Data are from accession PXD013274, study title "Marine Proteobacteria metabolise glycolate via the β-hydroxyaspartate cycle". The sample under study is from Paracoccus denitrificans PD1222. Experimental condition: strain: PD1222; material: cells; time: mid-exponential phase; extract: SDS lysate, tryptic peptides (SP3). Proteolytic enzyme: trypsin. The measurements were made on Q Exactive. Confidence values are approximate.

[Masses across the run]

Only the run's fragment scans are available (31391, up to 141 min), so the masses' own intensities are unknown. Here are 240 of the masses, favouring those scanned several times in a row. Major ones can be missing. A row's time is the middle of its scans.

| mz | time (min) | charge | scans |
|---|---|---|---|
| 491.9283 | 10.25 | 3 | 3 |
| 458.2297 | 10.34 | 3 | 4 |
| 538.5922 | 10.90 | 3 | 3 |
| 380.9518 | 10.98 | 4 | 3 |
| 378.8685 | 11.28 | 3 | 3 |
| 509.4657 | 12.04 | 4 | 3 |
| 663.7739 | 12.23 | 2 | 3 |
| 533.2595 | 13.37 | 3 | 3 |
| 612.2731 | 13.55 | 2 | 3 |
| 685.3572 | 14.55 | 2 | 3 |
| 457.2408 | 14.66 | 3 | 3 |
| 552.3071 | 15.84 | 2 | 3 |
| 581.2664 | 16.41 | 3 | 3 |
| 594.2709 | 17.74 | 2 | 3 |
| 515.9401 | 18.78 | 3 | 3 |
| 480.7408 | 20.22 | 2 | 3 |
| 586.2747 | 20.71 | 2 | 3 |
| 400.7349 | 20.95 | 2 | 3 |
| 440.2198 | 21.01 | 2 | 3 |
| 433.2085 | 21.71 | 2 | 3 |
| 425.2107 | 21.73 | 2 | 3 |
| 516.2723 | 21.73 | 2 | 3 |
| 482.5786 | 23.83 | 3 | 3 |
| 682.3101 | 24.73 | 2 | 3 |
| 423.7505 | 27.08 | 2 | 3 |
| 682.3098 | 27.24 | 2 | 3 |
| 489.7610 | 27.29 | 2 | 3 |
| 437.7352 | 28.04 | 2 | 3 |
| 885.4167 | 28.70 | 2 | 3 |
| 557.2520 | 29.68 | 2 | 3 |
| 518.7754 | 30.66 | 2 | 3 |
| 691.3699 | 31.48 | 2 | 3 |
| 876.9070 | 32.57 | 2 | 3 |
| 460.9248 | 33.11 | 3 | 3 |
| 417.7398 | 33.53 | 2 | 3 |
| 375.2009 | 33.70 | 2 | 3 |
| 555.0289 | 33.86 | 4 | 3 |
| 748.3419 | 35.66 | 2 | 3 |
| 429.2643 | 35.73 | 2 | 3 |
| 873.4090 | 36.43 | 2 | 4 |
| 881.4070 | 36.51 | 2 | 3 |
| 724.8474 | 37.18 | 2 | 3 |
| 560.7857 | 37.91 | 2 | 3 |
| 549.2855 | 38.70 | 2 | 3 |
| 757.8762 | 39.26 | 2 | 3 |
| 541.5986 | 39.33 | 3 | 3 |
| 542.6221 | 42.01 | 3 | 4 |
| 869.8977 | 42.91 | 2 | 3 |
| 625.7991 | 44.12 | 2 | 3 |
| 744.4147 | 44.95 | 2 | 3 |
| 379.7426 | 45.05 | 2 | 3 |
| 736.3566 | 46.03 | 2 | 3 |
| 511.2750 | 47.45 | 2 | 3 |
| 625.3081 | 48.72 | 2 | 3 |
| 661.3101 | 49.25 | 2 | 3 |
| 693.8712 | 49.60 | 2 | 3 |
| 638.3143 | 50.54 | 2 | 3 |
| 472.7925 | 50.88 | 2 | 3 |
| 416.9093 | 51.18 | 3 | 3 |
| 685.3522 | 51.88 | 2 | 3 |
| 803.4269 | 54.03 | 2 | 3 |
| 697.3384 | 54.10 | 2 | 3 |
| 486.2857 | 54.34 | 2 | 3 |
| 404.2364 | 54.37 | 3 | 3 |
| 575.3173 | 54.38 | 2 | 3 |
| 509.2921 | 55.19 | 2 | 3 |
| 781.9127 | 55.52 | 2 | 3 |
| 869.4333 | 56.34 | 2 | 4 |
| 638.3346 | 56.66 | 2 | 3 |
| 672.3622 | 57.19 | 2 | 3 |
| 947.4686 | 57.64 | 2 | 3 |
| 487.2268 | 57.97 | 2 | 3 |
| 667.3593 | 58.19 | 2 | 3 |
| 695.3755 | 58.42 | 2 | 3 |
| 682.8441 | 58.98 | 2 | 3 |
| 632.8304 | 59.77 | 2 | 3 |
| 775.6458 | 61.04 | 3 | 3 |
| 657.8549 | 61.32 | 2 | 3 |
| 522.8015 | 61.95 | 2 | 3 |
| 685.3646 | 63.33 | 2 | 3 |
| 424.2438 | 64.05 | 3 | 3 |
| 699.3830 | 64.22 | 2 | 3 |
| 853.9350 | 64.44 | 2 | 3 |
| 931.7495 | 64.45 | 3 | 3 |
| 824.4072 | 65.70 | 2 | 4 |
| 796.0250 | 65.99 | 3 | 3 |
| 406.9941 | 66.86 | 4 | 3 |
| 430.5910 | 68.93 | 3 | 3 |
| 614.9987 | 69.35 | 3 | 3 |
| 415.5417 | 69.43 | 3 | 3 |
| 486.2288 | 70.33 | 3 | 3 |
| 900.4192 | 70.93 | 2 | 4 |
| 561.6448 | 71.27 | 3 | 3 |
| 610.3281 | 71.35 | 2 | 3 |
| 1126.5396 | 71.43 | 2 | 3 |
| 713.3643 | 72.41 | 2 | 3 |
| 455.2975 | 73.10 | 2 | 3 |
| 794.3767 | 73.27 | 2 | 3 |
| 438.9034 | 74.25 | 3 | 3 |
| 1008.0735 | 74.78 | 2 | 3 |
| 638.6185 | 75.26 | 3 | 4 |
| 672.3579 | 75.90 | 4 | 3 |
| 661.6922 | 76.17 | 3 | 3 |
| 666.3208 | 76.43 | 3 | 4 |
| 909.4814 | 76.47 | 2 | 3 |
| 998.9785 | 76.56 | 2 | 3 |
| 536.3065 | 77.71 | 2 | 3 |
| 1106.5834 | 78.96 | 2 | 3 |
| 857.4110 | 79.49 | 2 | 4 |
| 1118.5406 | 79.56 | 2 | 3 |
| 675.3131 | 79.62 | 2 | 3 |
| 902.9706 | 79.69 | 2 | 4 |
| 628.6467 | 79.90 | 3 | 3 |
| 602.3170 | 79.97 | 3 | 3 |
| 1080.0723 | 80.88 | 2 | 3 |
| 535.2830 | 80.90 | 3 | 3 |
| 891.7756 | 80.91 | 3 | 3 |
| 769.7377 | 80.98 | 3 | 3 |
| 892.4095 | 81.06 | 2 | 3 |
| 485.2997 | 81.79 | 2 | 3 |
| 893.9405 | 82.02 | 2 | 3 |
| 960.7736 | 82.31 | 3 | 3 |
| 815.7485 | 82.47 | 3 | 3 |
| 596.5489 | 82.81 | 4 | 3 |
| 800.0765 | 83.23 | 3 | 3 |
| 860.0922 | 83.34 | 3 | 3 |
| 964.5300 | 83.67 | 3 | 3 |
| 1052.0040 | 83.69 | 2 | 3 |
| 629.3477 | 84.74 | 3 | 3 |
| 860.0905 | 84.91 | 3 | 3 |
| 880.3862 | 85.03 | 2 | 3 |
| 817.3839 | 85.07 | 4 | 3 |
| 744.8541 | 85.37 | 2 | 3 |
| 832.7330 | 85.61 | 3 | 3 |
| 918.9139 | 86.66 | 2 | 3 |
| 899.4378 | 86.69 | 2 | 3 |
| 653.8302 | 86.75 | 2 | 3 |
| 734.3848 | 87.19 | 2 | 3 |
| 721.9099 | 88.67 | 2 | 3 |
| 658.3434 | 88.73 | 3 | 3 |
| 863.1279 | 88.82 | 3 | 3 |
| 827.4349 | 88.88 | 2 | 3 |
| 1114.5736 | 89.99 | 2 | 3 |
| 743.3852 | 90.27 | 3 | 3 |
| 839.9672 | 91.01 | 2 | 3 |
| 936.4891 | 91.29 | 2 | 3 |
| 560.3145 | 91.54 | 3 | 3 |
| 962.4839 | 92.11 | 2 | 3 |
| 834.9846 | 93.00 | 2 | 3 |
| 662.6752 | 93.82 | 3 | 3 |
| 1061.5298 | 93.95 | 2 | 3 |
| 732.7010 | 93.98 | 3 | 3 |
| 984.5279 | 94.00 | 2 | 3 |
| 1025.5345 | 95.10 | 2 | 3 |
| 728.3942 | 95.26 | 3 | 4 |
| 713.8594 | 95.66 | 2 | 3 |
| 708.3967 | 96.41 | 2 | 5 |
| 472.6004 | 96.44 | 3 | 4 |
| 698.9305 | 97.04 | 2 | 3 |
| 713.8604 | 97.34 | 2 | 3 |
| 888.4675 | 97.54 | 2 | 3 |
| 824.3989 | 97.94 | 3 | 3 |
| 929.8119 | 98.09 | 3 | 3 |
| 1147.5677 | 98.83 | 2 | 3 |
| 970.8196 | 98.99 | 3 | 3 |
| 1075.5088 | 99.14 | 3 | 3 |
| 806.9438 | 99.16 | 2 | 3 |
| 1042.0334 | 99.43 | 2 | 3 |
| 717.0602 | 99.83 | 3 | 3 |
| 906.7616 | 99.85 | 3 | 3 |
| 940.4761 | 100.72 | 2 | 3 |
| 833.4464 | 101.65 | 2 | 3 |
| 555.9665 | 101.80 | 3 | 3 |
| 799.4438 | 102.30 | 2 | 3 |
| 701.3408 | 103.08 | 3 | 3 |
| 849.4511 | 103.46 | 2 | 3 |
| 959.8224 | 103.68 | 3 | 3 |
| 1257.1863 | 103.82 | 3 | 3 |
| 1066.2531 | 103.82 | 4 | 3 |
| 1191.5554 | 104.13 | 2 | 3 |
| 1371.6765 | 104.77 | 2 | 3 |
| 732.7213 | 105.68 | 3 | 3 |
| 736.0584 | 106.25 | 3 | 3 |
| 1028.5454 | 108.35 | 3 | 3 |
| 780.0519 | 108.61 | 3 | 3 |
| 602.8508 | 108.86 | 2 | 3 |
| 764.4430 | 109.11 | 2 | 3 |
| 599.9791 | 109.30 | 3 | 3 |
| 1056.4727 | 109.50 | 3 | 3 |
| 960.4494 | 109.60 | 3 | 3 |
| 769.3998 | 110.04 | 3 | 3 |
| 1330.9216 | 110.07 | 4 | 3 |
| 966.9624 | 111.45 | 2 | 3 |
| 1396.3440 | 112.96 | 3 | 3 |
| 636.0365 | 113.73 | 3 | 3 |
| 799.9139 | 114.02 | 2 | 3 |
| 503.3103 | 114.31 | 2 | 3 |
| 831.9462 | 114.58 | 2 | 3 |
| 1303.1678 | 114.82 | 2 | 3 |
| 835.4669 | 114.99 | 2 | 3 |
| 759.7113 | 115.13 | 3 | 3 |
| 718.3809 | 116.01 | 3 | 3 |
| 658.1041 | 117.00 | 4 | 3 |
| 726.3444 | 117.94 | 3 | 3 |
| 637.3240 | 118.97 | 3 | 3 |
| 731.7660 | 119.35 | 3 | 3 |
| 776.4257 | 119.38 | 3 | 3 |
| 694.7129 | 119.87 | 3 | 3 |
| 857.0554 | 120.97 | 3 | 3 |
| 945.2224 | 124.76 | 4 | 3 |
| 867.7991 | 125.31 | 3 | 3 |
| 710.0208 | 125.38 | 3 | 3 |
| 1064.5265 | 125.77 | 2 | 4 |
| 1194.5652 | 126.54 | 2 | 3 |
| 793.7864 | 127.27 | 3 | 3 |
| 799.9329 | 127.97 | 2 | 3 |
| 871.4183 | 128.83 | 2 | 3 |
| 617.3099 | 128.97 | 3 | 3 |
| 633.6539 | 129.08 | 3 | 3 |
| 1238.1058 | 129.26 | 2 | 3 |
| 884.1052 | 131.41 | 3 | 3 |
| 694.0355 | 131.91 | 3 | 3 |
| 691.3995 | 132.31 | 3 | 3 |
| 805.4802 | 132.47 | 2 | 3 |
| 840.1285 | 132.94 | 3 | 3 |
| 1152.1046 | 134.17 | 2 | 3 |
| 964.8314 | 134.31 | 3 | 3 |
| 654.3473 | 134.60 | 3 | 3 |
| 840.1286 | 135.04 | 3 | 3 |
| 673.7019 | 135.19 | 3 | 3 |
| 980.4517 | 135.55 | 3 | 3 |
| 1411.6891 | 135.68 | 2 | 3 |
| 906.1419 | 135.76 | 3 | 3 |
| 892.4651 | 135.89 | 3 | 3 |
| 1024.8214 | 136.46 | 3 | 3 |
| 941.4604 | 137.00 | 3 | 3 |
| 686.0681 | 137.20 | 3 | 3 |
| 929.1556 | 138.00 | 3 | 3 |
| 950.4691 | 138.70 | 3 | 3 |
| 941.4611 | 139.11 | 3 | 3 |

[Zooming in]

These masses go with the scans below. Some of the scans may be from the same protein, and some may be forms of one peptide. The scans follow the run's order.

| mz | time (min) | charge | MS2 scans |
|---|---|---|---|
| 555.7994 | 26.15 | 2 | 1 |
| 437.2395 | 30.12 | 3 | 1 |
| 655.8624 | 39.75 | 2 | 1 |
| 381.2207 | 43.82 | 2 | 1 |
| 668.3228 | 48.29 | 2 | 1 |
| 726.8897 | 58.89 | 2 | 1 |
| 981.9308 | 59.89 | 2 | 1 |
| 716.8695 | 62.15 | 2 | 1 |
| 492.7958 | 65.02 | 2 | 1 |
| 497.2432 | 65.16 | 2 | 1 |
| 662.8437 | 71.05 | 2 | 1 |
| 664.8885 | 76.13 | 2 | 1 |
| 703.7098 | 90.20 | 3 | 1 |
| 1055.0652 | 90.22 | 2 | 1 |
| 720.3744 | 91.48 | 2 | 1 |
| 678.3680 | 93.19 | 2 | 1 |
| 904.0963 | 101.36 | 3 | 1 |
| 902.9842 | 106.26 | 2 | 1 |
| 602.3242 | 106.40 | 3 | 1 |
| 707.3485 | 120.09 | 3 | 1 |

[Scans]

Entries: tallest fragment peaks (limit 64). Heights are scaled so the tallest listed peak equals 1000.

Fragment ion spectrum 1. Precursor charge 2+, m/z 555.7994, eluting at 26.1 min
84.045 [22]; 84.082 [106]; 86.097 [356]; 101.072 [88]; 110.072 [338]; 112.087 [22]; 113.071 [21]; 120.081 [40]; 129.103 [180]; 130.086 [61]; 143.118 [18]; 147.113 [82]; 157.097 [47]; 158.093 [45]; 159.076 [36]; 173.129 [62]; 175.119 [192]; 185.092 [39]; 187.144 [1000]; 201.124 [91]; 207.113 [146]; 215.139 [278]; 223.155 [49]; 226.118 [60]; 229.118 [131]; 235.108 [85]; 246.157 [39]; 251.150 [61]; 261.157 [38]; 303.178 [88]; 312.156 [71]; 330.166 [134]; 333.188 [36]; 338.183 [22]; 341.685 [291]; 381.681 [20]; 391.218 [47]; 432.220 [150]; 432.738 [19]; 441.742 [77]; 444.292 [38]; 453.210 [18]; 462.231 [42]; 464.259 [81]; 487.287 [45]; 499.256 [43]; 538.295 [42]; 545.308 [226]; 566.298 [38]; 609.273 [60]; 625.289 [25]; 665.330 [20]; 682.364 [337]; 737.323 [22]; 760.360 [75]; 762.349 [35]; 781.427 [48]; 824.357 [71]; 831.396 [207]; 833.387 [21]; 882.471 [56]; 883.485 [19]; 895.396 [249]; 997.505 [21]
Peak identities: y(1) +R at 175.119, y(2) +A at 246.157, y(3) +G at 303.178, y(4) +E at 432.220, y(5) +I at 545.308, y(6) +H at 682.364, y(6) 2+ at 341.685, y(7) +V at 781.427, y(7) 2+ at 391.218, y(8) +T at 882.471, y(8) 2+ at 441.742, y(9) +D at 997.505, y(9) 2+ at 499.256, b(2) +LD at 229.118, b(3) +T at 330.166, b(5) +VH at 566.298, y(1)-NH3 at 158.093, y(6)-NH3 at 665.330, y(8)-H2O 2+ at 432.738, b(3)-H2O at 312.156, a(2) at 201.124, a(5) at 538.295, int. HI-CO at 223.155, int. HI at 251.150, int. TVH at 338.183, int. DTVH at 453.210, imm(E-H2O) at 84.045, imm(L/I) at 86.097, imm(H) at 110.072, imm(R-NH3) at 112.087
Sequences that fit:
#1 LDTVHIEGAR (prob. 99%)
Likely also present: TIASQM(ox)ESAR, charge 2, m/z 555.27; its peaks: b(2) at 215.139, y(3) at 333.188, y(4) at 462.231, y(6) at 737.323, y(7) at 824.357, y(8) at 895.396

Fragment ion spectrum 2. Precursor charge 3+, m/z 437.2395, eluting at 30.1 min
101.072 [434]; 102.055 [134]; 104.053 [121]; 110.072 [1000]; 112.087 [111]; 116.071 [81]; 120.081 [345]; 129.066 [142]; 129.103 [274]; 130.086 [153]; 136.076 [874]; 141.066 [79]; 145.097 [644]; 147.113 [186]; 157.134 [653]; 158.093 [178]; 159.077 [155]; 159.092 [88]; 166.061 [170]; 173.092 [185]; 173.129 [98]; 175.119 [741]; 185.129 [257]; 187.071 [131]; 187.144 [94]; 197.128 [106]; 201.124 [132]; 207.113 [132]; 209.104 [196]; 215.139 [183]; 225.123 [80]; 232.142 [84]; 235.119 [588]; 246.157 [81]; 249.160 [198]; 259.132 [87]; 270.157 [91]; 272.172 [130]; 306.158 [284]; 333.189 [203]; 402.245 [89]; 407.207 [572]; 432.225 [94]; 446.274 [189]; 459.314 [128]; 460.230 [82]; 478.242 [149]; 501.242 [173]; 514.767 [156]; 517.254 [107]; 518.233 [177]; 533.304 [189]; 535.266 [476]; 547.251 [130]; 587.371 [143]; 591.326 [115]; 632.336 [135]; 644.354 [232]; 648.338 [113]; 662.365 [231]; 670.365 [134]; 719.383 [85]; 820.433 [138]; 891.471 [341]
Peak identities: y(1) +R at 175.119, y(2) +M at 306.158, y(3) +T at 407.207, y(4) +Q at 535.266, y(5) +L at 648.338, y(6) +A at 719.383, y(7) +T at 820.433, y(8) +A at 891.471, y(9) 2+ +H at 514.767, b(2) +LA at 185.129, b(6) at 591.326, b(7) +A at 662.365, y(1)-NH3 at 158.093, y(4)-H2O at 517.254, y(4)-NH3 at 518.233, y(4)-H2O 2+ at 259.132, b(7)-H2O at 644.354, a(2) at 157.134, int. HA at 209.104, int. PH at 235.119, int. PHATA at 478.242, imm(Q) at 101.072, imm(M) at 104.053, imm(H) at 110.072, imm(R-NH3) at 112.087
Sequences that fit:
#1 LAPHATALQTMR (prob. 99%)
Likely also present: TAYLSGHDEVHSLSAR, charge 4, m/z 436.47; its peaks: b(2) at 173.092, y(2) at 246.157, y(3) at 333.189, y(4) at 446.274, y(5) at 533.304, y(6) at 670.365

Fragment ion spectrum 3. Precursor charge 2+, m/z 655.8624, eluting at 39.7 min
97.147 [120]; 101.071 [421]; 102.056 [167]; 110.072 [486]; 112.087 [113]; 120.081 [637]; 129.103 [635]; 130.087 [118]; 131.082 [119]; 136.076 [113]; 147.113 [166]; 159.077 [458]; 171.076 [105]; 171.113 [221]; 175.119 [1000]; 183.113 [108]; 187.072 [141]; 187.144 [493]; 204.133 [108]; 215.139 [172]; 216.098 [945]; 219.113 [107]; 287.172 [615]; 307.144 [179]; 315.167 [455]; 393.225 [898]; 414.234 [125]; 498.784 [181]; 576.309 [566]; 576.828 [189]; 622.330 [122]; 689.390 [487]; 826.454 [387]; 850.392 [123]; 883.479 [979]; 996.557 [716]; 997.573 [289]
Peak identities: y(1) +R at 175.119, y(5) at 576.309, y(6) +L at 689.390, y(7) +H at 826.454, y(8) +G at 883.479, y(9) +L at 996.557, y(9) 2+ at 498.784, y(11) 2+ +GV at 576.828, b(2) +SA at 159.077, b(3) +G at 216.098, b(4) +V at 315.167, b(7) +LGH at 622.330, a(2) at 131.082, a(4) at 287.172, int. LG at 171.113, int. LT-CO at 187.144, int. LT at 215.139, int. LTQA at 414.234, imm(Q) at 101.071, imm(H) at 110.072, imm(R-NH3) at 112.087
Sequences that fit:
#1 SAGVLGHLTQATR (prob. 99%)

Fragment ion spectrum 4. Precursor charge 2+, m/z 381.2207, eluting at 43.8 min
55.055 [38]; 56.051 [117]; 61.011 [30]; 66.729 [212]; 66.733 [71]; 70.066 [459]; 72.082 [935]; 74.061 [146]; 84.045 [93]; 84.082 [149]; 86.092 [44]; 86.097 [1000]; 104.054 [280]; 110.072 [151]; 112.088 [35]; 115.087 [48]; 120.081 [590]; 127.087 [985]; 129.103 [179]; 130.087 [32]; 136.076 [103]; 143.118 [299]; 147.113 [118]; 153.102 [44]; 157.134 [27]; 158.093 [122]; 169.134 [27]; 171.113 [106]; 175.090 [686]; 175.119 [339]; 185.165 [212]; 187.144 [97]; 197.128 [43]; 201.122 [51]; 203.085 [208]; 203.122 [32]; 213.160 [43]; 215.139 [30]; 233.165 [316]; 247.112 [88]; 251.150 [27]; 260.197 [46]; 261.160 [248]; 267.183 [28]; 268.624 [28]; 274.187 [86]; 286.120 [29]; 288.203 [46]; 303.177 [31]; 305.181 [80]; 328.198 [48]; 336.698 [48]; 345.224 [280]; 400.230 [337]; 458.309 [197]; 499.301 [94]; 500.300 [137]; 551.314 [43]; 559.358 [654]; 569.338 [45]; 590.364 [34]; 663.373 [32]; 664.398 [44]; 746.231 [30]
Peak identities: y(1) +R at 175.119, y(2) +L at 288.203, y(3) +G at 345.224, y(4) +L at 458.309, y(5) +T at 559.358, b(2) +AM at 203.085, y(1)-NH3 at 158.093, y(3)-NH3 at 328.198, y(6)-H2O 2+ at 336.698, b(3)-H2O at 286.120, a(2) at 175.090, imm(T) at 74.061, imm(L/I) at 86.097, imm(M) at 104.054, imm(R-NH3) at 112.088
Sequences that fit:
#1 AMTLGLR (prob. 98%)

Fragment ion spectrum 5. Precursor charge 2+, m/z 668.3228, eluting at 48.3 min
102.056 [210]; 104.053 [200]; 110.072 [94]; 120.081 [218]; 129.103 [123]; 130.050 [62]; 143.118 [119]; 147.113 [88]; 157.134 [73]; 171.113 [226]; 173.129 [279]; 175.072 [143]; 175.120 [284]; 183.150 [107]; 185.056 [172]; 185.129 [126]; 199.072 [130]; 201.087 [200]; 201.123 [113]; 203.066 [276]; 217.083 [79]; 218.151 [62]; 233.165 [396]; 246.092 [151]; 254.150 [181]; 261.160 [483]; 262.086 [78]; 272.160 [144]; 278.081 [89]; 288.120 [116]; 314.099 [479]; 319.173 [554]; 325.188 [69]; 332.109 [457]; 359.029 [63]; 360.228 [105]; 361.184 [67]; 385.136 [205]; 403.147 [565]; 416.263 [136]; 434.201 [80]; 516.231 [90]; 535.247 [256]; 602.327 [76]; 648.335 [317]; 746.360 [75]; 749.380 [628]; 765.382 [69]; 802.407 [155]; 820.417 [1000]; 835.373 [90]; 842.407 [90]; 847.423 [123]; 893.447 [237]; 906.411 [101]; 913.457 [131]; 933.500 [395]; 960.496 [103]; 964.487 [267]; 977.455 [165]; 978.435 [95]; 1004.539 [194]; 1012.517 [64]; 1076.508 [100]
Peak identities: y(1) +R at 175.120, y(3) +GS at 319.173, y(4) +D at 434.201, y(5) +T at 535.247, y(6) +L at 648.335, y(7) +T at 749.380, y(8) +A at 820.417, y(9) +L at 933.500, y(10) +A at 1004.539, b(2) +DS at 203.066, b(3) +E at 332.109, b(4) +A at 403.147, b(5) +L at 516.231, y(8)-H2O at 802.407, b(2)-H2O at 185.056, b(3)-H2O at 314.099, b(4)-H2O at 385.136, a(2) at 175.072, int. AL-CO at 157.134, int. AL at 185.129, int. SE-H2O at 199.072, int. EA at 201.087, int. SE at 217.083, int. SEA at 288.120, imm(E) at 102.056
Sequences that fit:
#1 DSEALATLTDGSR (prob. 99%)
Likely also present: VATVAAGYADGLAR, charge 2, m/z 667.86; its peaks: b(2) at 171.113, b(3) at 272.160, y(4) at 416.263, y(6) at 602.327, y(9) at 893.447, y(10) at 964.487

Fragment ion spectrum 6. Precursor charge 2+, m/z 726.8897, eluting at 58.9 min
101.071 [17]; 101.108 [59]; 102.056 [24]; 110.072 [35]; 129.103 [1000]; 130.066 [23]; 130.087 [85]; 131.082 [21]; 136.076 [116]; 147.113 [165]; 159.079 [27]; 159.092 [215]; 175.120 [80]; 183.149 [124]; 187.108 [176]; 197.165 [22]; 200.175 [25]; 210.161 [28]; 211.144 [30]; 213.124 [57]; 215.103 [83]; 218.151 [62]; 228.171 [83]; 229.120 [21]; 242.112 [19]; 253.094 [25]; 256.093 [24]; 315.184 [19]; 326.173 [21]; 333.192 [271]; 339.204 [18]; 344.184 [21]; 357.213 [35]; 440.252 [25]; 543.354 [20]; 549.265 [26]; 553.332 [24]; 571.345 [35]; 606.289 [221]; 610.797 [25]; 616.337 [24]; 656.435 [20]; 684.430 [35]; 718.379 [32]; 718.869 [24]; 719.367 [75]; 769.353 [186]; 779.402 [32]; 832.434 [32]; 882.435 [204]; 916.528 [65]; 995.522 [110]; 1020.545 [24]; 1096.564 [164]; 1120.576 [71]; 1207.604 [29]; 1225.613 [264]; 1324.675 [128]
Peak identities: y(1) +K at 147.113, y(2) +W at 333.192, y(4) +SE at 549.265, y(5) +G at 606.289, y(6) +Y at 769.353, y(7) +L at 882.435, y(8) +L at 995.522, y(9) +T at 1096.564, y(10) +E at 1225.613, y(11) +V at 1324.675, b(2) +KV at 228.171, b(3) +E at 357.213, b(5) +TL at 571.345, b(6) +L at 684.430, y(1)-H2O at 129.103, y(1)-NH3 at 130.087, y(2)-H2O at 315.184, y(10)-H2O at 1207.604, b(2)-H2O at 210.161, b(2)-NH3 at 211.144, b(3)-H2O at 339.204, b(4)-H2O at 440.252, b(5)-H2O at 553.332, a(1) at 101.108, a(2) at 200.175, a(5) at 543.354, a(6) at 656.435, prec-NH3 2+ at 718.379, int. VE at 229.120, int. ETL-H2O at 326.173, int. ETL at 344.184, imm(E) at 102.056, imm(Y) at 136.076, imm(W) at 159.092
Sequences that fit:
#1 KVETLLYGSEWK (prob. 99%)

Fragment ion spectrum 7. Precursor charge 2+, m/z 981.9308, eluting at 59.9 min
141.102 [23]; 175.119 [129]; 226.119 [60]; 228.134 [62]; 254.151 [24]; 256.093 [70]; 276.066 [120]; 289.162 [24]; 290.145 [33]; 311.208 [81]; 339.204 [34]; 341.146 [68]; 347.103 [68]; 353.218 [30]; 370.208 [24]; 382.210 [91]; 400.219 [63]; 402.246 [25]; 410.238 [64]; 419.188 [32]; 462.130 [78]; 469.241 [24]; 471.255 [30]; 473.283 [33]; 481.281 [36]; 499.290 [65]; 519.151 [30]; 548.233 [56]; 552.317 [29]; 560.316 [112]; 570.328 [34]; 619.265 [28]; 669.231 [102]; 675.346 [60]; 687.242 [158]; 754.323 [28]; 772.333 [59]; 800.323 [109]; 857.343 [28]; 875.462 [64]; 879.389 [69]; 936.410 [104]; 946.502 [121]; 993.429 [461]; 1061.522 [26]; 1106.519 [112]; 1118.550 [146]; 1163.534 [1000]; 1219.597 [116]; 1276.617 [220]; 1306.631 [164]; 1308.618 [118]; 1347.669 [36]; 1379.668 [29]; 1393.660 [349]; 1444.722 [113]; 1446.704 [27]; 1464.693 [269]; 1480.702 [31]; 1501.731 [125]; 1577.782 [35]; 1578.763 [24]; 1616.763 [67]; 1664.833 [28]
Peak identities: y(1) +R at 175.119, y(2) +D at 290.145, y(3) +E at 419.188, y(4) +E at 548.233, y(5) +A at 619.265, y(7) +PY at 879.389, y(8) +G at 936.410, y(9) +G at 993.429, y(10) +I at 1106.519, y(11) +G at 1163.534, y(12) +I at 1276.617, y(13) +A at 1347.669, y(14) +P at 1444.722, y(15) +G at 1501.731, y(16) +D at 1616.763, b(2) +DC(cam) at 276.066, b(3) +A at 347.103, b(4) +D at 462.130, b(5) +G at 519.151, b(7) +PA at 687.242, b(8) +I at 800.323, b(9) +G at 857.343, b(7)-H2O at 669.231, a(8) at 772.333, int. GPA at 226.119, int. GPAI at 339.204, int. ADGP at 341.146
Sequences that fit:
#1 DC(cam)ADGPAIGIGGPYAEEDR (prob. 99%)
Likely also present: VAGASLASSTGDASIDSALNR, charge 2, m/z 981.99; its peaks: b(3) at 228.134, y(2) at 289.162, y(3) at 402.246, y(4) at 473.283, b(6) at 499.290, y(5) at 560.316, b(7) at 570.328, y(6) at 675.346, y(8) at 875.462, y(9) at 946.502, y(10) at 1061.522, y(11) at 1118.550, y(12) at 1219.597, y(13) at 1306.631, y(14) at 1393.660, y(15) at 1464.693, y(16) at 1577.782

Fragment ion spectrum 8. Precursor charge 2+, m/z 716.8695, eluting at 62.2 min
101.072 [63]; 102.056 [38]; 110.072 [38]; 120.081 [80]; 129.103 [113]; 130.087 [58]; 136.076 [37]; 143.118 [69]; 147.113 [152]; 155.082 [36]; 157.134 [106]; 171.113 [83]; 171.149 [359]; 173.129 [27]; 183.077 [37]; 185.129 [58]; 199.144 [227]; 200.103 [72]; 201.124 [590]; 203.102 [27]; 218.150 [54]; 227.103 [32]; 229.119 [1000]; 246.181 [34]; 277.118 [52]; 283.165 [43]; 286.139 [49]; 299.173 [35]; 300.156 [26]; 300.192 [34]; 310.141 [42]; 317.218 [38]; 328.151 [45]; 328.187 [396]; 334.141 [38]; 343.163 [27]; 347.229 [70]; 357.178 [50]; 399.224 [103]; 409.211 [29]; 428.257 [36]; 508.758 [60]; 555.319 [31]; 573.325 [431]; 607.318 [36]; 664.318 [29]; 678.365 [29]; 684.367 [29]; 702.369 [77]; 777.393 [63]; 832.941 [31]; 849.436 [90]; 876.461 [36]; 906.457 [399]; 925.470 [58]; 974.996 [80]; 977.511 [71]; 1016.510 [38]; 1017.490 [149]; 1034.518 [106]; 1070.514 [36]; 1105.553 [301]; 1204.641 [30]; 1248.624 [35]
Peak identities: y(1) +K at 147.113, y(2) +V at 246.181, y(3) +T at 347.229, y(5) +PE at 573.325, y(6) +E at 702.369, y(7) +F at 849.436, y(8) +G at 906.457, y(9) +Q at 1034.518, y(10) +A at 1105.553, b(2) +DL at 229.119, b(3) +V at 328.187, b(4) +A at 399.224, y(1)-H2O at 129.103, y(1)-NH3 at 130.087, y(5)-H2O at 555.319, y(9)-H2O at 1016.510, y(9)-NH3 at 1017.490, y(9)-H2O 2+ at 508.758, a(2) at 201.124, a(3) at 300.192, int. VA-CO at 143.118, int. VA at 171.113, int. AQ at 200.103, int. EP at 227.103, int. FE at 277.118, int. VAQ at 299.173, int. PET-H2O at 310.141, int. PET at 328.151, int. GFE at 334.141, imm(Q) at 101.072, imm(E) at 102.056, imm(F) at 120.081
Sequences that fit:
#1 DLVAQGFEPETVK (prob. 99%)

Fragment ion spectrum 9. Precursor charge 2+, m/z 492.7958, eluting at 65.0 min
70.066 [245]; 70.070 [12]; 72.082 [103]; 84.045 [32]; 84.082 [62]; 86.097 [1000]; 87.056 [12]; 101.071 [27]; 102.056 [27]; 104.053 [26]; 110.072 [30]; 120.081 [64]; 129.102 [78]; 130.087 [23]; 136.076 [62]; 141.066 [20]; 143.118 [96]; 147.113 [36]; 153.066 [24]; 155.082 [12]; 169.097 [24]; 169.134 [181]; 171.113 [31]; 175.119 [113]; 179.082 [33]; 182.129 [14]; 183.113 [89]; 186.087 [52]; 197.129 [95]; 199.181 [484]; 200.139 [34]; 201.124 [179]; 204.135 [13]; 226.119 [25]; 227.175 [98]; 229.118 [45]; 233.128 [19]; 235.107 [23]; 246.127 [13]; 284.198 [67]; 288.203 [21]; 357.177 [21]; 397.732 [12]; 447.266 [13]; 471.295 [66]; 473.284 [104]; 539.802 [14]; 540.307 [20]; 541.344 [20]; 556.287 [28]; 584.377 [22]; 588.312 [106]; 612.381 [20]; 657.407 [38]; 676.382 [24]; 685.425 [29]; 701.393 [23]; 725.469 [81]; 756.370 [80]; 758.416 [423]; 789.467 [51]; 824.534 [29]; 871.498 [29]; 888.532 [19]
Peak identities: y(1) +R at 175.119, y(4) +ALN at 473.284, y(5) +D at 588.312, y(6) +I at 701.393, y(7) +G at 758.416, y(8) +I at 871.498, b(2) +LI at 227.175, b(3) +G at 284.198, a(2) at 199.181, int. IG-CO at 143.118, int. IG at 171.113, int. ID-CO at 201.124, int. ID at 229.118, int. GIDA at 357.177, imm(L/I) at 86.097, imm(N) at 87.056
Sequences that fit:
#1 LIGIDALNR (prob. 99%)

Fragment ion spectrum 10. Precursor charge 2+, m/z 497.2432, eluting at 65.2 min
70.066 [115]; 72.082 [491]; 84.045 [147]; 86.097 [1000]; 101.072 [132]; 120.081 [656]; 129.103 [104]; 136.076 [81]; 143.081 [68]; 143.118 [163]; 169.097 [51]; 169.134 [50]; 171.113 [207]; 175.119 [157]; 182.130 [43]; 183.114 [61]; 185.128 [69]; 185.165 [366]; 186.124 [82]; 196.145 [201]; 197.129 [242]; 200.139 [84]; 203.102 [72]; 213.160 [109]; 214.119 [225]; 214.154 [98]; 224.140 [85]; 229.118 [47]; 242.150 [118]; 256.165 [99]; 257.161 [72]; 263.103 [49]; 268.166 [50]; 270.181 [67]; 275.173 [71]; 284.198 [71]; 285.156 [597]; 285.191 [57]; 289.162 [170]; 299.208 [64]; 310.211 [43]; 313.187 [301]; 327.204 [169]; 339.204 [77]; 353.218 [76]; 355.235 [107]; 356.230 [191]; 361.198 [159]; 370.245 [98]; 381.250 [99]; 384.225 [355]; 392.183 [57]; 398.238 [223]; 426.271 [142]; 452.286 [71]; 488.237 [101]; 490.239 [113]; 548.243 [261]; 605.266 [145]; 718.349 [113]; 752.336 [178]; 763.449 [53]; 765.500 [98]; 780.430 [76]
Peak identities: y(1) +R at 175.119, y(2) +W at 361.198, y(3) +E at 490.239, y(4) +D at 605.266, y(5) +F at 752.336, b(2) +QL at 242.150, b(2)-H2O at 224.140, a(1) at 101.072, a(2) at 214.154, prec-H2O 2+ at 488.237, imm(E-H2O) at 84.045, imm(L/I) at 86.097, imm(F) at 120.081
Sequences that fit:
#1 QLFDEWR (prob. 98%)

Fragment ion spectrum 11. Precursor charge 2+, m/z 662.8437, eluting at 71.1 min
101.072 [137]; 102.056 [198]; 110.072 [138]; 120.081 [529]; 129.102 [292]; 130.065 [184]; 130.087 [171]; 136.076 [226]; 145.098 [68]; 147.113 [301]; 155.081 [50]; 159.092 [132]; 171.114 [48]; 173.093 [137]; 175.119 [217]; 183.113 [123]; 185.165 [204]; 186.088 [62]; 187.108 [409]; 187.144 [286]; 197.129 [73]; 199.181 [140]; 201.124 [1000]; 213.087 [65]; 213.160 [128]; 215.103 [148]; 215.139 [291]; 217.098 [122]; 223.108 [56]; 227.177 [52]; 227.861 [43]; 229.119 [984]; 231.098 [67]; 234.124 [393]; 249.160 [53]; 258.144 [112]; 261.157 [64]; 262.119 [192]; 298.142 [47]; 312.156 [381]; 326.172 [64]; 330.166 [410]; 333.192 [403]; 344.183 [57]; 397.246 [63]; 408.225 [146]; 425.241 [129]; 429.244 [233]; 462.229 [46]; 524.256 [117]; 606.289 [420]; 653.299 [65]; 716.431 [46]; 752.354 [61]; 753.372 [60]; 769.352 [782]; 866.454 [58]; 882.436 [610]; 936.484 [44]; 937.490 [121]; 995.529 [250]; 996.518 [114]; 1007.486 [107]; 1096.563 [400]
Relative to scan 6, the neutral mass is about 128.09 Da lighter. Recurring here: that scan's y(1), y(2), y(5), y(6), y(7), y(8) and y(9). Moved by the same mass: scan 6's b(3) to 229.119 (b(2) here).
Peak identities: y(1) +K at 147.113, y(2) +W at 333.192, y(5) +GSE at 606.289, y(6) +Y at 769.352, y(7) +L at 882.436, y(8) +L at 995.529, y(9) +T at 1096.563, b(2) +VE at 229.119, b(3) +T at 330.166, y(1)-H2O at 129.102, y(1)-NH3 at 130.087, b(3)-H2O at 312.156, b(4)-H2O at 425.241, a(2) at 201.124, int. TL-CO at 187.144, int. TL-H2O at 197.129, int. LL-CO at 199.181, int. ET-H2O at 213.087, int. TL at 215.139, int. LL at 227.177, int. ET at 231.098, int. ETL-H2O at 326.172, int. ETL at 344.183, imm(E) at 102.056, imm(Y) at 136.076, imm(W) at 159.092
Sequences that fit:
#1 VETLLYGSEWK (prob. 99%)

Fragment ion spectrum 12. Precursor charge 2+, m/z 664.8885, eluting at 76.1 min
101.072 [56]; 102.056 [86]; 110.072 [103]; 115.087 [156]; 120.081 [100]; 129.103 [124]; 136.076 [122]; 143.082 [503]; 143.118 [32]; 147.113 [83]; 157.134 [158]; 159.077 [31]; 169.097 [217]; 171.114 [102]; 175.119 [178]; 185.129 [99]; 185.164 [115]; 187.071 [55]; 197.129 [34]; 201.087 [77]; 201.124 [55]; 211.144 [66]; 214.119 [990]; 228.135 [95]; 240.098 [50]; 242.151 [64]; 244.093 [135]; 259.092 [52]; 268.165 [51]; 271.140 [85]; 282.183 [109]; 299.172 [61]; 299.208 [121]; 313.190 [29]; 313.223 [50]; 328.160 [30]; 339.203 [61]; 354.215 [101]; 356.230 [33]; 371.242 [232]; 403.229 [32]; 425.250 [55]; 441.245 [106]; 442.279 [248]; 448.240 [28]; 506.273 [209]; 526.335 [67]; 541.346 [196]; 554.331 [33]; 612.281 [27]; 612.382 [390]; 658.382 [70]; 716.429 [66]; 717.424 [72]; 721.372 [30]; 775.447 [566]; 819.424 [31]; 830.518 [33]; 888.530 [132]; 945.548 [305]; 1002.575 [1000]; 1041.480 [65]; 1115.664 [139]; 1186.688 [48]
Peak identities: y(1) +R at 175.119, y(3) +PV at 371.242, y(4) +A at 442.279, y(5) +V at 541.346, y(6) +A at 612.382, y(7) +Y at 775.447, y(8) +L at 888.530, y(9) +G at 945.548, y(10) +G at 1002.575, y(11) +L at 1115.664, y(12) +A at 1186.688, b(2) +AA at 143.082, b(3) +A at 214.119, b(6) +LGG at 441.245, b(7) +L at 554.331, y(3)-NH3 at 354.215, y(4)-NH3 at 425.250, a(2) at 115.087, a(7) at 526.335, int. LG-CO at 143.118, int. AL-CO at 157.134, int. AP at 169.097, int. LG at 171.114, int. AL at 185.129, int. PV at 197.129, int. LGG at 228.135, int. ALG at 242.151, int. VAP at 268.165, int. ALGG at 299.172, int. AALG at 313.190, int. AVAP at 339.203, imm(Y) at 136.076
Sequences that fit:
#1 AAALGGLYAVAPVR (prob. 99%)

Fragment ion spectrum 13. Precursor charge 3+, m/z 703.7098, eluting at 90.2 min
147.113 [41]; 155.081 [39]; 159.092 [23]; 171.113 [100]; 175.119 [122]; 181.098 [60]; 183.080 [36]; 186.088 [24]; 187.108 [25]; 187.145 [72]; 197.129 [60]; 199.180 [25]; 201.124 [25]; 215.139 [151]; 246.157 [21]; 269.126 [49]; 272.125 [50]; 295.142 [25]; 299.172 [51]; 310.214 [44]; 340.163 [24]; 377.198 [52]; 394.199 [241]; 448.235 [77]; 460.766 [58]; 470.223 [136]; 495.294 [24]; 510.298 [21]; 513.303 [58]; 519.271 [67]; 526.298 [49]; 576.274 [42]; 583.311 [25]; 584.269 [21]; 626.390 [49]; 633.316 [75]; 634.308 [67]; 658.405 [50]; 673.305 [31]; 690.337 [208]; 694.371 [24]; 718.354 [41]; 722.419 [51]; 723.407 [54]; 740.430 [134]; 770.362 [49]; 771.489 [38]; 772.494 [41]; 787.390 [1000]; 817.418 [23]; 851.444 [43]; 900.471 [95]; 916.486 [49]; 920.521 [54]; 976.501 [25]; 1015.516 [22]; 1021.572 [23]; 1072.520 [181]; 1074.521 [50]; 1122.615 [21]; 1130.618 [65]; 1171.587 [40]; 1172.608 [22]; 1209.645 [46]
Peak identities: y(1) +R at 175.119, y(2) +A at 246.157, y(3) +M at 377.198, y(4) +A at 448.235, y(5) +A at 519.271, y(6) +N at 633.316, y(7) +G at 690.337, y(8) +P at 787.390, y(8) 2+ at 394.199, y(9) +L at 900.471, y(11) +GD at 1072.520, y(12) +V at 1171.587, b(2) +IT at 215.139, b(5) +LGQ at 513.303, b(6) +L at 626.390, b(7) +N at 740.430, b(12) at 1209.645, y(7)-NH3 at 673.305, y(8)-NH3 at 770.362, b(2)-H2O at 197.129, b(3)-H2O at 310.214, b(5)-H2O at 495.294, b(7)-H2O at 722.419, b(7)-NH3 at 723.407, b(9)-H2O at 920.521, a(2) at 187.145, int. PG at 155.081, int. LG at 171.113, int. GQ at 186.088, int. TV at 201.124, int. PGN at 269.126, int. VGD at 272.125, int. LGQ at 299.172, int. PGNA at 340.163, int. PTVGD at 470.223, int. PTVGDL at 583.311
Sequences that fit:
#1 ITLGQLNPTVGDLPGNAAMAR (prob. 99%)

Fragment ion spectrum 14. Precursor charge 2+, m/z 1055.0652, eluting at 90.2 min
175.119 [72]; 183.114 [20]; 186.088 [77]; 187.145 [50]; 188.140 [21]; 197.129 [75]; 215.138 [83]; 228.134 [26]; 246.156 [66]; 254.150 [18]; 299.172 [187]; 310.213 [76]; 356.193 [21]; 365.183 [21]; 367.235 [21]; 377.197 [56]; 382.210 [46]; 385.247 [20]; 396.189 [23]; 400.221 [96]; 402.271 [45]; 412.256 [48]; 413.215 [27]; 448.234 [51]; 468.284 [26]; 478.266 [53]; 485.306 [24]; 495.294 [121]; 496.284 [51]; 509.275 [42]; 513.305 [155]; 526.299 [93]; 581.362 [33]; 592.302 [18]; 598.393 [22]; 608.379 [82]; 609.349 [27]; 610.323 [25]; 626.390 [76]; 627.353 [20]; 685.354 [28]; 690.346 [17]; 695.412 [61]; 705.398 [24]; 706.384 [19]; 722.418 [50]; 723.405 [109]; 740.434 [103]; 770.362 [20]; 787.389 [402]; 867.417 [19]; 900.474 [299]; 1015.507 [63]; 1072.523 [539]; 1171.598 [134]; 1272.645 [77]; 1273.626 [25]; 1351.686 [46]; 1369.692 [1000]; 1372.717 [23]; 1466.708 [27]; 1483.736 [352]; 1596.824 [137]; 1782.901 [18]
The same neutral mass as scan 13, in a different charge state and at about the same time. The peaks in common include that scan's y(2), y(3), y(4), y(7), y(8), y(9), y(11) and y(12).
Peak identities: y(1) +R at 175.119, y(2) +A at 246.156, y(3) +M at 377.197, y(4) +A at 448.234, y(7) +GNA at 690.346, y(8) +P at 787.389, y(9) +L at 900.474, y(10) +D at 1015.507, y(11) +G at 1072.523, y(12) +V at 1171.598, y(13) +T at 1272.645, y(14) +P at 1369.692, y(14) 2+ at 685.354, y(15) +N at 1483.736, y(16) +L at 1596.824, b(2) +IT at 215.138, b(4) +LG at 385.247, b(5) +Q at 513.305, b(6) +L at 626.390, b(7) +N at 740.434, y(8)-NH3 at 770.362, y(14)-H2O at 1351.686, y(15)-NH3 at 1466.708, b(2)-H2O at 197.129, b(3)-H2O at 310.213, b(4)-H2O at 367.235, b(5)-H2O at 495.294, b(5)-NH3 at 496.284, b(6)-H2O at 608.379, b(7)-H2O at 722.418, b(7)-NH3 at 723.405, a(2) at 187.145, a(5) at 485.306, a(6) at 598.393, int. GQ at 186.088, int. LN at 228.134, int. LGQ at 299.172, int. QLN at 356.193, int. LPGN at 382.210, int. TLGQ at 400.221, int. LGQL at 412.256, int. GQLN at 413.215
Sequences that fit:
#1 ITLGQLNPTVGDLPGNAAMAR (prob. 99%)

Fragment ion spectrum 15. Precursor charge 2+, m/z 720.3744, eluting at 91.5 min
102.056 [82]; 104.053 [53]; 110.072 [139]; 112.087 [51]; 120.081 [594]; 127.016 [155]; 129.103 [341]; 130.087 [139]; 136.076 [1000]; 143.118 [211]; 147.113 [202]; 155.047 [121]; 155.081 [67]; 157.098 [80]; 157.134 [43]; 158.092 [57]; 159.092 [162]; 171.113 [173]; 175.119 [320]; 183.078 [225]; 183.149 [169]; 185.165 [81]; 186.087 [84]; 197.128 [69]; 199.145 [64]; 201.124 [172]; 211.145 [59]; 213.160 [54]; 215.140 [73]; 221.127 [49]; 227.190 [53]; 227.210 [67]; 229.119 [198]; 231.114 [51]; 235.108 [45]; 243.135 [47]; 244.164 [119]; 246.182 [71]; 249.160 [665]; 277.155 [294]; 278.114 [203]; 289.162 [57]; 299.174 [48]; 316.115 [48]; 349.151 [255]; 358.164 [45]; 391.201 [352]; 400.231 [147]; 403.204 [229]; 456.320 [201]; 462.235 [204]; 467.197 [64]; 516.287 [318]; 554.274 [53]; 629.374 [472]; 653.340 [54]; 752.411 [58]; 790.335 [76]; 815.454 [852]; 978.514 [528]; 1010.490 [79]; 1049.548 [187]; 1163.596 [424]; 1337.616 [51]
Peak identities: y(1) +R at 175.119, y(3) +GG at 289.162, y(4) +N at 403.204, y(5) +L at 516.287, y(6) +I at 629.374, y(7) +W at 815.454, y(8) +Y at 978.514, y(9) +A at 1049.548, y(10) +N at 1163.596, b(2) +LY at 277.155, b(3) +N at 391.201, b(4) +A at 462.235, y(1)-NH3 at 158.092, a(2) at 249.160, int. NA at 186.087, int. AY at 235.108, int. YN at 278.114, int. YNA at 349.151, imm(R-NH3) at 112.087, imm(Y) at 136.076, imm(W) at 159.092
Sequences that fit:
#1 LYNAYWILNGGR (prob. 99%)

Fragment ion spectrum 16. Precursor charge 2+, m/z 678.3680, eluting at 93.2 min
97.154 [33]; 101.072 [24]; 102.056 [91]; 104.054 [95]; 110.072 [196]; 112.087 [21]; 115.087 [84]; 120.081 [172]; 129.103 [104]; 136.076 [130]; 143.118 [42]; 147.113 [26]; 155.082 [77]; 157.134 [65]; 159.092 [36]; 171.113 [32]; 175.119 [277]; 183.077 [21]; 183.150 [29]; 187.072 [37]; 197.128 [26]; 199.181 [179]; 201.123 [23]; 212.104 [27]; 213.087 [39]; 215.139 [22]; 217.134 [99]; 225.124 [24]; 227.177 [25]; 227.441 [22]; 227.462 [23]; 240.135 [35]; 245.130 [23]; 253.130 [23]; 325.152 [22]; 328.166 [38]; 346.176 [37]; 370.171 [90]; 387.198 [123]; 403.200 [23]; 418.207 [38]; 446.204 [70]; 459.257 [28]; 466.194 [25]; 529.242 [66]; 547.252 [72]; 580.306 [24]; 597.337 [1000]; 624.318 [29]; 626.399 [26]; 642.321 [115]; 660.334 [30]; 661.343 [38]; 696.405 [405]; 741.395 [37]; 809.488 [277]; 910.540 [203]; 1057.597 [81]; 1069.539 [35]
Peak identities: y(1) +R at 175.119, y(3) +PD at 387.198, y(5) +PL at 597.337, y(6) +V at 696.405, y(7) +L at 809.488, y(8) +T at 910.540, y(9) +F at 1057.597, b(5) at 446.204, b(6) +T at 547.252, b(7) +L at 660.334, y(3)-NH3 at 370.171, y(5)-NH3 at 580.306, b(6)-H2O at 529.242, b(7)-H2O at 642.321, b(8)-H2O at 741.395, a(5) at 418.207, int. GP at 155.082, int. VP at 197.128, int. GGP at 212.104, int. PD at 213.087, int. TL at 215.139, int. PF-CO at 217.134, int. PF at 245.130, int. PFT-H2O at 328.166, int. PFT at 346.176, int. GPFT at 403.200, int. PFTL at 459.257, imm(R-NH3) at 112.087, imm(F) at 120.081
Sequences that fit:
#1 SGGPFTLVPLPDR (prob. 99%)

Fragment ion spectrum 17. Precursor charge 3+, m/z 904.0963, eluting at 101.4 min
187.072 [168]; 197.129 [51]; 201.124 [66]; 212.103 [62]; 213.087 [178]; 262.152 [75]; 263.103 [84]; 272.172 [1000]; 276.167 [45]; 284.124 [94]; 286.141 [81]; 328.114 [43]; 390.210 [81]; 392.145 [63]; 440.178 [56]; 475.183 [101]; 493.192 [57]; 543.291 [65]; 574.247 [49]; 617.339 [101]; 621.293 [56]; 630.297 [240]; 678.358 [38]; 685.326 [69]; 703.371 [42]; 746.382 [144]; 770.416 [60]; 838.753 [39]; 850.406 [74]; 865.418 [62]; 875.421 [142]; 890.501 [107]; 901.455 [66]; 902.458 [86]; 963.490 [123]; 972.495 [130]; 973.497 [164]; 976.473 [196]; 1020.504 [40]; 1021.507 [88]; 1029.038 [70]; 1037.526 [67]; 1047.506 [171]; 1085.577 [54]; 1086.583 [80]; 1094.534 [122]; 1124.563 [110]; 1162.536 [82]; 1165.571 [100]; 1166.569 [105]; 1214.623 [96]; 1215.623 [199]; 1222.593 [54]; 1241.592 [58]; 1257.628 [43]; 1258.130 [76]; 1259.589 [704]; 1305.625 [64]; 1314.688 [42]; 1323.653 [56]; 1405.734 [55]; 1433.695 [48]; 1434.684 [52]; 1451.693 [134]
Peak identities: y(2) +SR at 262.152, y(3) +Q at 390.210, y(5) +NI at 617.339, y(6) +E at 746.382, y(7) +E at 875.421, y(8) +T at 976.473, y(9) +A at 1047.506, y(10) +D at 1162.536, y(11) +P at 1259.589, y(11) 2+ at 630.297, b(2) +DA at 187.072, b(3) +V at 286.141, b(9) at 850.406, b(10) +L at 963.490, b(11) +M at 1094.534, b(12) +A at 1165.571, b(13) +G at 1222.593, b(15) +TQ at 1451.693, y(11)-H2O 2+ at 621.293, y(12)-H2O 2+ at 685.326, b(5)-H2O at 440.178, b(14)-H2O at 1305.625, b(15)-H2O at 1433.695, b(15)-NH3 at 1434.684, int. PD at 213.087, int. PDA at 284.124, b(12) 13C at 1166.569
Sequences that fit:
#1 DAVGDALAHLMAGTQPDATEENIQSR (prob. 99%)
Likely also present: FDETVEIAMNLGVDPR, charge 2, m/z 903.44; its peaks: b(2) at 263.103, y(2) at 272.172, b(3) at 392.145, b(4) at 493.192, y(5) at 543.291, y(7) at 770.416, y(8) at 901.455, y(9) at 972.495, y(10) at 1085.577, y(11) at 1214.623

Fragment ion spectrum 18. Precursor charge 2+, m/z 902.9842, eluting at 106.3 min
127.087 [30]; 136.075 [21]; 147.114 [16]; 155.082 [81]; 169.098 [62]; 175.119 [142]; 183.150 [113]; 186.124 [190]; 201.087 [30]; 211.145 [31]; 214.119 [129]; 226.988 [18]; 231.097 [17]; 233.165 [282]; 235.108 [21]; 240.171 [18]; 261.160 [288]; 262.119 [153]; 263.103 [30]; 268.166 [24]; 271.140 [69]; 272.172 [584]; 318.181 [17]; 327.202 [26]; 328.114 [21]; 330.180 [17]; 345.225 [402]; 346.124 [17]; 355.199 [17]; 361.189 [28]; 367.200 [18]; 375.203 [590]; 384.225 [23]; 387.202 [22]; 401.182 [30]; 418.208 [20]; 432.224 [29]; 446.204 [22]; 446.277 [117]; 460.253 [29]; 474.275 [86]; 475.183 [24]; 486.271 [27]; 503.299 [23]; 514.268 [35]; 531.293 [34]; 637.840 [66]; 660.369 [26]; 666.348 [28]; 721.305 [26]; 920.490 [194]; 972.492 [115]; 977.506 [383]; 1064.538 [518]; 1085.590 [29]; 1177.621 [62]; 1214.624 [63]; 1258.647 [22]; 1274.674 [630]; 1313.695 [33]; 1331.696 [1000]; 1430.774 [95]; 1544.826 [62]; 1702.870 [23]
Peak identities: y(1) +R at 175.119, y(3) +GL at 345.225, y(4) +D at 460.253, y(6) +SL at 660.369, y(8) +PY at 920.490, y(9) +G at 977.506, y(10) +S at 1064.538, y(11) +I at 1177.621, y(12) +P at 1274.674, y(12) 2+ at 637.840, y(13) +G at 1331.696, y(13) 2+ at 666.348, y(14) +V at 1430.774, b(2) +LF at 261.160, b(3) +N at 375.203, b(4) +V at 474.275, b(5) +G at 531.293, y(13)-H2O at 1313.695, b(5)-NH3 at 514.268, b(12)-H2O at 1214.624, a(2) at 233.165, a(4) at 446.277, a(5) at 503.299, int. GP-CO at 127.087, int. GP at 155.082, int. PI-CO at 183.150, int. NV-CO at 186.124, int. PI at 211.145, int. NV at 214.119, int. FN at 262.119, int. GPI at 268.166, int. NVG at 271.140, int. GPIS at 355.199, int. FNV at 361.189, int. FNVG at 418.208, imm(Y) at 136.075
Sequences that fit:
#1 LFNVGPISGPYSLDGLR (prob. 99%)
Likely also present: FDETVEIAMNLGVDPR, charge 2, m/z 903.44; its peaks: b(2) at 263.103, y(2) at 272.172, y(3) at 387.202, y(4) at 486.271, b(6) at 721.305, y(9) at 972.492

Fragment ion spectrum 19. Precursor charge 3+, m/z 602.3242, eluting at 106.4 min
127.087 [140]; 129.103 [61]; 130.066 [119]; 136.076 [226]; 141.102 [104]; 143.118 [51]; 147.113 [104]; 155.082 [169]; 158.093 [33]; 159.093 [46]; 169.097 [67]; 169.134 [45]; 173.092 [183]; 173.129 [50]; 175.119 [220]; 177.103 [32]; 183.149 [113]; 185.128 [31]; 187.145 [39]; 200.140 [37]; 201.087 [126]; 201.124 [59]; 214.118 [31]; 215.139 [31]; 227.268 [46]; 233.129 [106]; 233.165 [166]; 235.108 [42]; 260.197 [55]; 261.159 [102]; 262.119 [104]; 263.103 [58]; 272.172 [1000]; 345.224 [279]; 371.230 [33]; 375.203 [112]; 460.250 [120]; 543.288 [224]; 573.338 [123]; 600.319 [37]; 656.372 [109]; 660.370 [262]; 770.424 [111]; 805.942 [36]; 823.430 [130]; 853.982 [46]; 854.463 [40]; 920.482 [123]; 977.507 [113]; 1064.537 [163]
The same neutral mass as scan 18, in a different charge state and at about the same time. The peaks in common include scan 18's b(3), y(1), y(3), y(4), y(6), y(8), y(9) and y(10).
Peak identities: y(1) +R at 175.119, y(3) +GL at 345.224, y(4) +D at 460.250, y(5) +L at 573.338, y(6) +S at 660.370, y(7) +Y at 823.430, y(8) +P at 920.482, y(9) +G at 977.507, y(10) +S at 1064.537, b(2) +LF at 261.159, b(3) +N at 375.203, y(1)-NH3 at 158.093, a(2) at 233.165, imm(Y) at 136.076
Sequences that fit:
#1 LFNVGPISGPYSLDGLR (prob. 99%)

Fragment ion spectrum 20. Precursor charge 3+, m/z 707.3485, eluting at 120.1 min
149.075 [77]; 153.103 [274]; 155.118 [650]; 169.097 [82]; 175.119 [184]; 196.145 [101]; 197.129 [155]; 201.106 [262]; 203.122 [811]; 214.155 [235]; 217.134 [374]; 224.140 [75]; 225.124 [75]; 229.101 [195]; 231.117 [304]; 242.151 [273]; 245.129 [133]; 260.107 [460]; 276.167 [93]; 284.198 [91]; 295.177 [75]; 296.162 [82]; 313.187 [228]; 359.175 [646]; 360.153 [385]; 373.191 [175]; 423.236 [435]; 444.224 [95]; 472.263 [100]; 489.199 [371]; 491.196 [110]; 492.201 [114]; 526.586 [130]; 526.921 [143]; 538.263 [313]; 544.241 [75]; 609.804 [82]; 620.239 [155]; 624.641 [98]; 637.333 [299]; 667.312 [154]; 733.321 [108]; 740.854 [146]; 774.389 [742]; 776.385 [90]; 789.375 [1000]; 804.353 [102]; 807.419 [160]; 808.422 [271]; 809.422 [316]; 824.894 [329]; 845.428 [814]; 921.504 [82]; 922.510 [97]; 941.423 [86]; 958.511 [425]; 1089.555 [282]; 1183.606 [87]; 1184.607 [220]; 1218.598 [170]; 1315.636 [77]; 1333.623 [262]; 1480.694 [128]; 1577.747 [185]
Peak identities: y(1) +R at 175.119, y(2) +T at 276.167, y(3) +F at 423.236, y(4) +D at 538.263, y(5) +V at 637.333, y(6) +H at 774.389, y(7) +A at 845.428, y(8) +L at 958.511, y(9) +M at 1089.555, y(10) +E at 1218.598, y(10) 2+ at 609.804, y(11) +D at 1333.623, y(11) 2+ at 667.312, y(12) +F at 1480.694, y(12) 2+ at 740.854, y(13) +P at 1577.747, y(13) 2+ at 789.375, y(14) 2+ +A at 824.894, b(2) +VM at 231.117, b(3) +Q at 359.175, b(4) +L at 472.263, a(2) at 203.122, int. AP at 169.097, int. QL-CO at 214.155, int. PF-CO at 217.134, int. QL at 242.151, int. PF at 245.129, int. MQ at 260.107, int. QLA at 313.187, int. MQL at 373.191, int. PFDE at 489.199, int. PFDEM at 620.239, int. PFDEML at 733.321
Sequences that fit:
#1 VMQLAPFDEMLAHVDFTR (prob. 99%)

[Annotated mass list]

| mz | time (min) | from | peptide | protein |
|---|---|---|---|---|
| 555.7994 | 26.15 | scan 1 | LDTVHIEGAR | nadE |
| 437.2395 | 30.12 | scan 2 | LAPHATALQTMR | Ubiquinone biosynthesis hydroxylase, UbiH/UbiF/VisC/COQ6 family (A1B914) |
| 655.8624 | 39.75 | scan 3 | SAGVLGHLTQATR | Ubiquinone biosynthesis hydroxylase, UbiH/UbiF/VisC/COQ6 family (A1B914) |
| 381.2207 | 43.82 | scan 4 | AMTLGLR | nadE |
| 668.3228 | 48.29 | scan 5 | DSEALATLTDGSR | Ubiquinone biosynthesis hydroxylase, UbiH/UbiF/VisC/COQ6 family (A1B914) |
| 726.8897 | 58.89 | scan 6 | KVETLLYGSEWK | nadE |
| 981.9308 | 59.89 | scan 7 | DC(cam)ADGPAIGIGGPYAEEDR | nadE |
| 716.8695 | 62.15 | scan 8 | DLVAQGFEPETVK | nadE |
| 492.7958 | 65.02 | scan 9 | LIGIDALNR | Ubiquinone biosynthesis hydroxylase, UbiH/UbiF/VisC/COQ6 family (A1B914) |
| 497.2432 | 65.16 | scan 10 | QLFDEWR | nadE |
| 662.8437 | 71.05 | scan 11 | VETLLYGSEWK | nadE |
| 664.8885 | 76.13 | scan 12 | AAALGGLYAVAPVR | Ubiquinone biosynthesis hydroxylase, UbiH/UbiF/VisC/COQ6 family (A1B914) |
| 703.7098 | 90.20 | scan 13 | ITLGQLNPTVGDLPGNAAMAR | nadE |
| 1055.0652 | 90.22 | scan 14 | ITLGQLNPTVGDLPGNAAMAR | nadE |
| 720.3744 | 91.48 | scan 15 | LYNAYWILNGGR | nadE |
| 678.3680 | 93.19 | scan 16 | SGGPFTLVPLPDR | Ubiquinone biosynthesis hydroxylase, UbiH/UbiF/VisC/COQ6 family (A1B914) |
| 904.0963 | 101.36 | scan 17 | DAVGDALAHLMAGTQPDATEENIQSR | nadE |
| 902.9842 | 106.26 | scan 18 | LFNVGPISGPYSLDGLR | nadE |
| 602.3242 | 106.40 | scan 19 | LFNVGPISGPYSLDGLR | nadE |
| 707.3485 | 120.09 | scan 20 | VMQLAPFDEMLAHVDFTR | nadE |

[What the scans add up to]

- Scans 1, 4, 6, 7, 8, 10, 11, 13, 14, 15, 17, 18, 19 and 20: 12 peptides of Glutamine-dependent NAD(+) synthetase (nadE, A1B0C1). These scans cover residues 7-27, 76-106, 120-143, 232-249, 274-280, 346-381 and 501-525 of its 556 residues.
- Scans 2, 3, 5, 9, 12 and 16: 6 peptides of Ubiquinone biosynthesis hydroxylase, UbiH/UbiF/VisC/COQ6 family (Pden_3942, A1B914). These scans cover residues 72-83, 148-160, 214-226, 262-274, 350-358 and 372-385 of its 396 residues.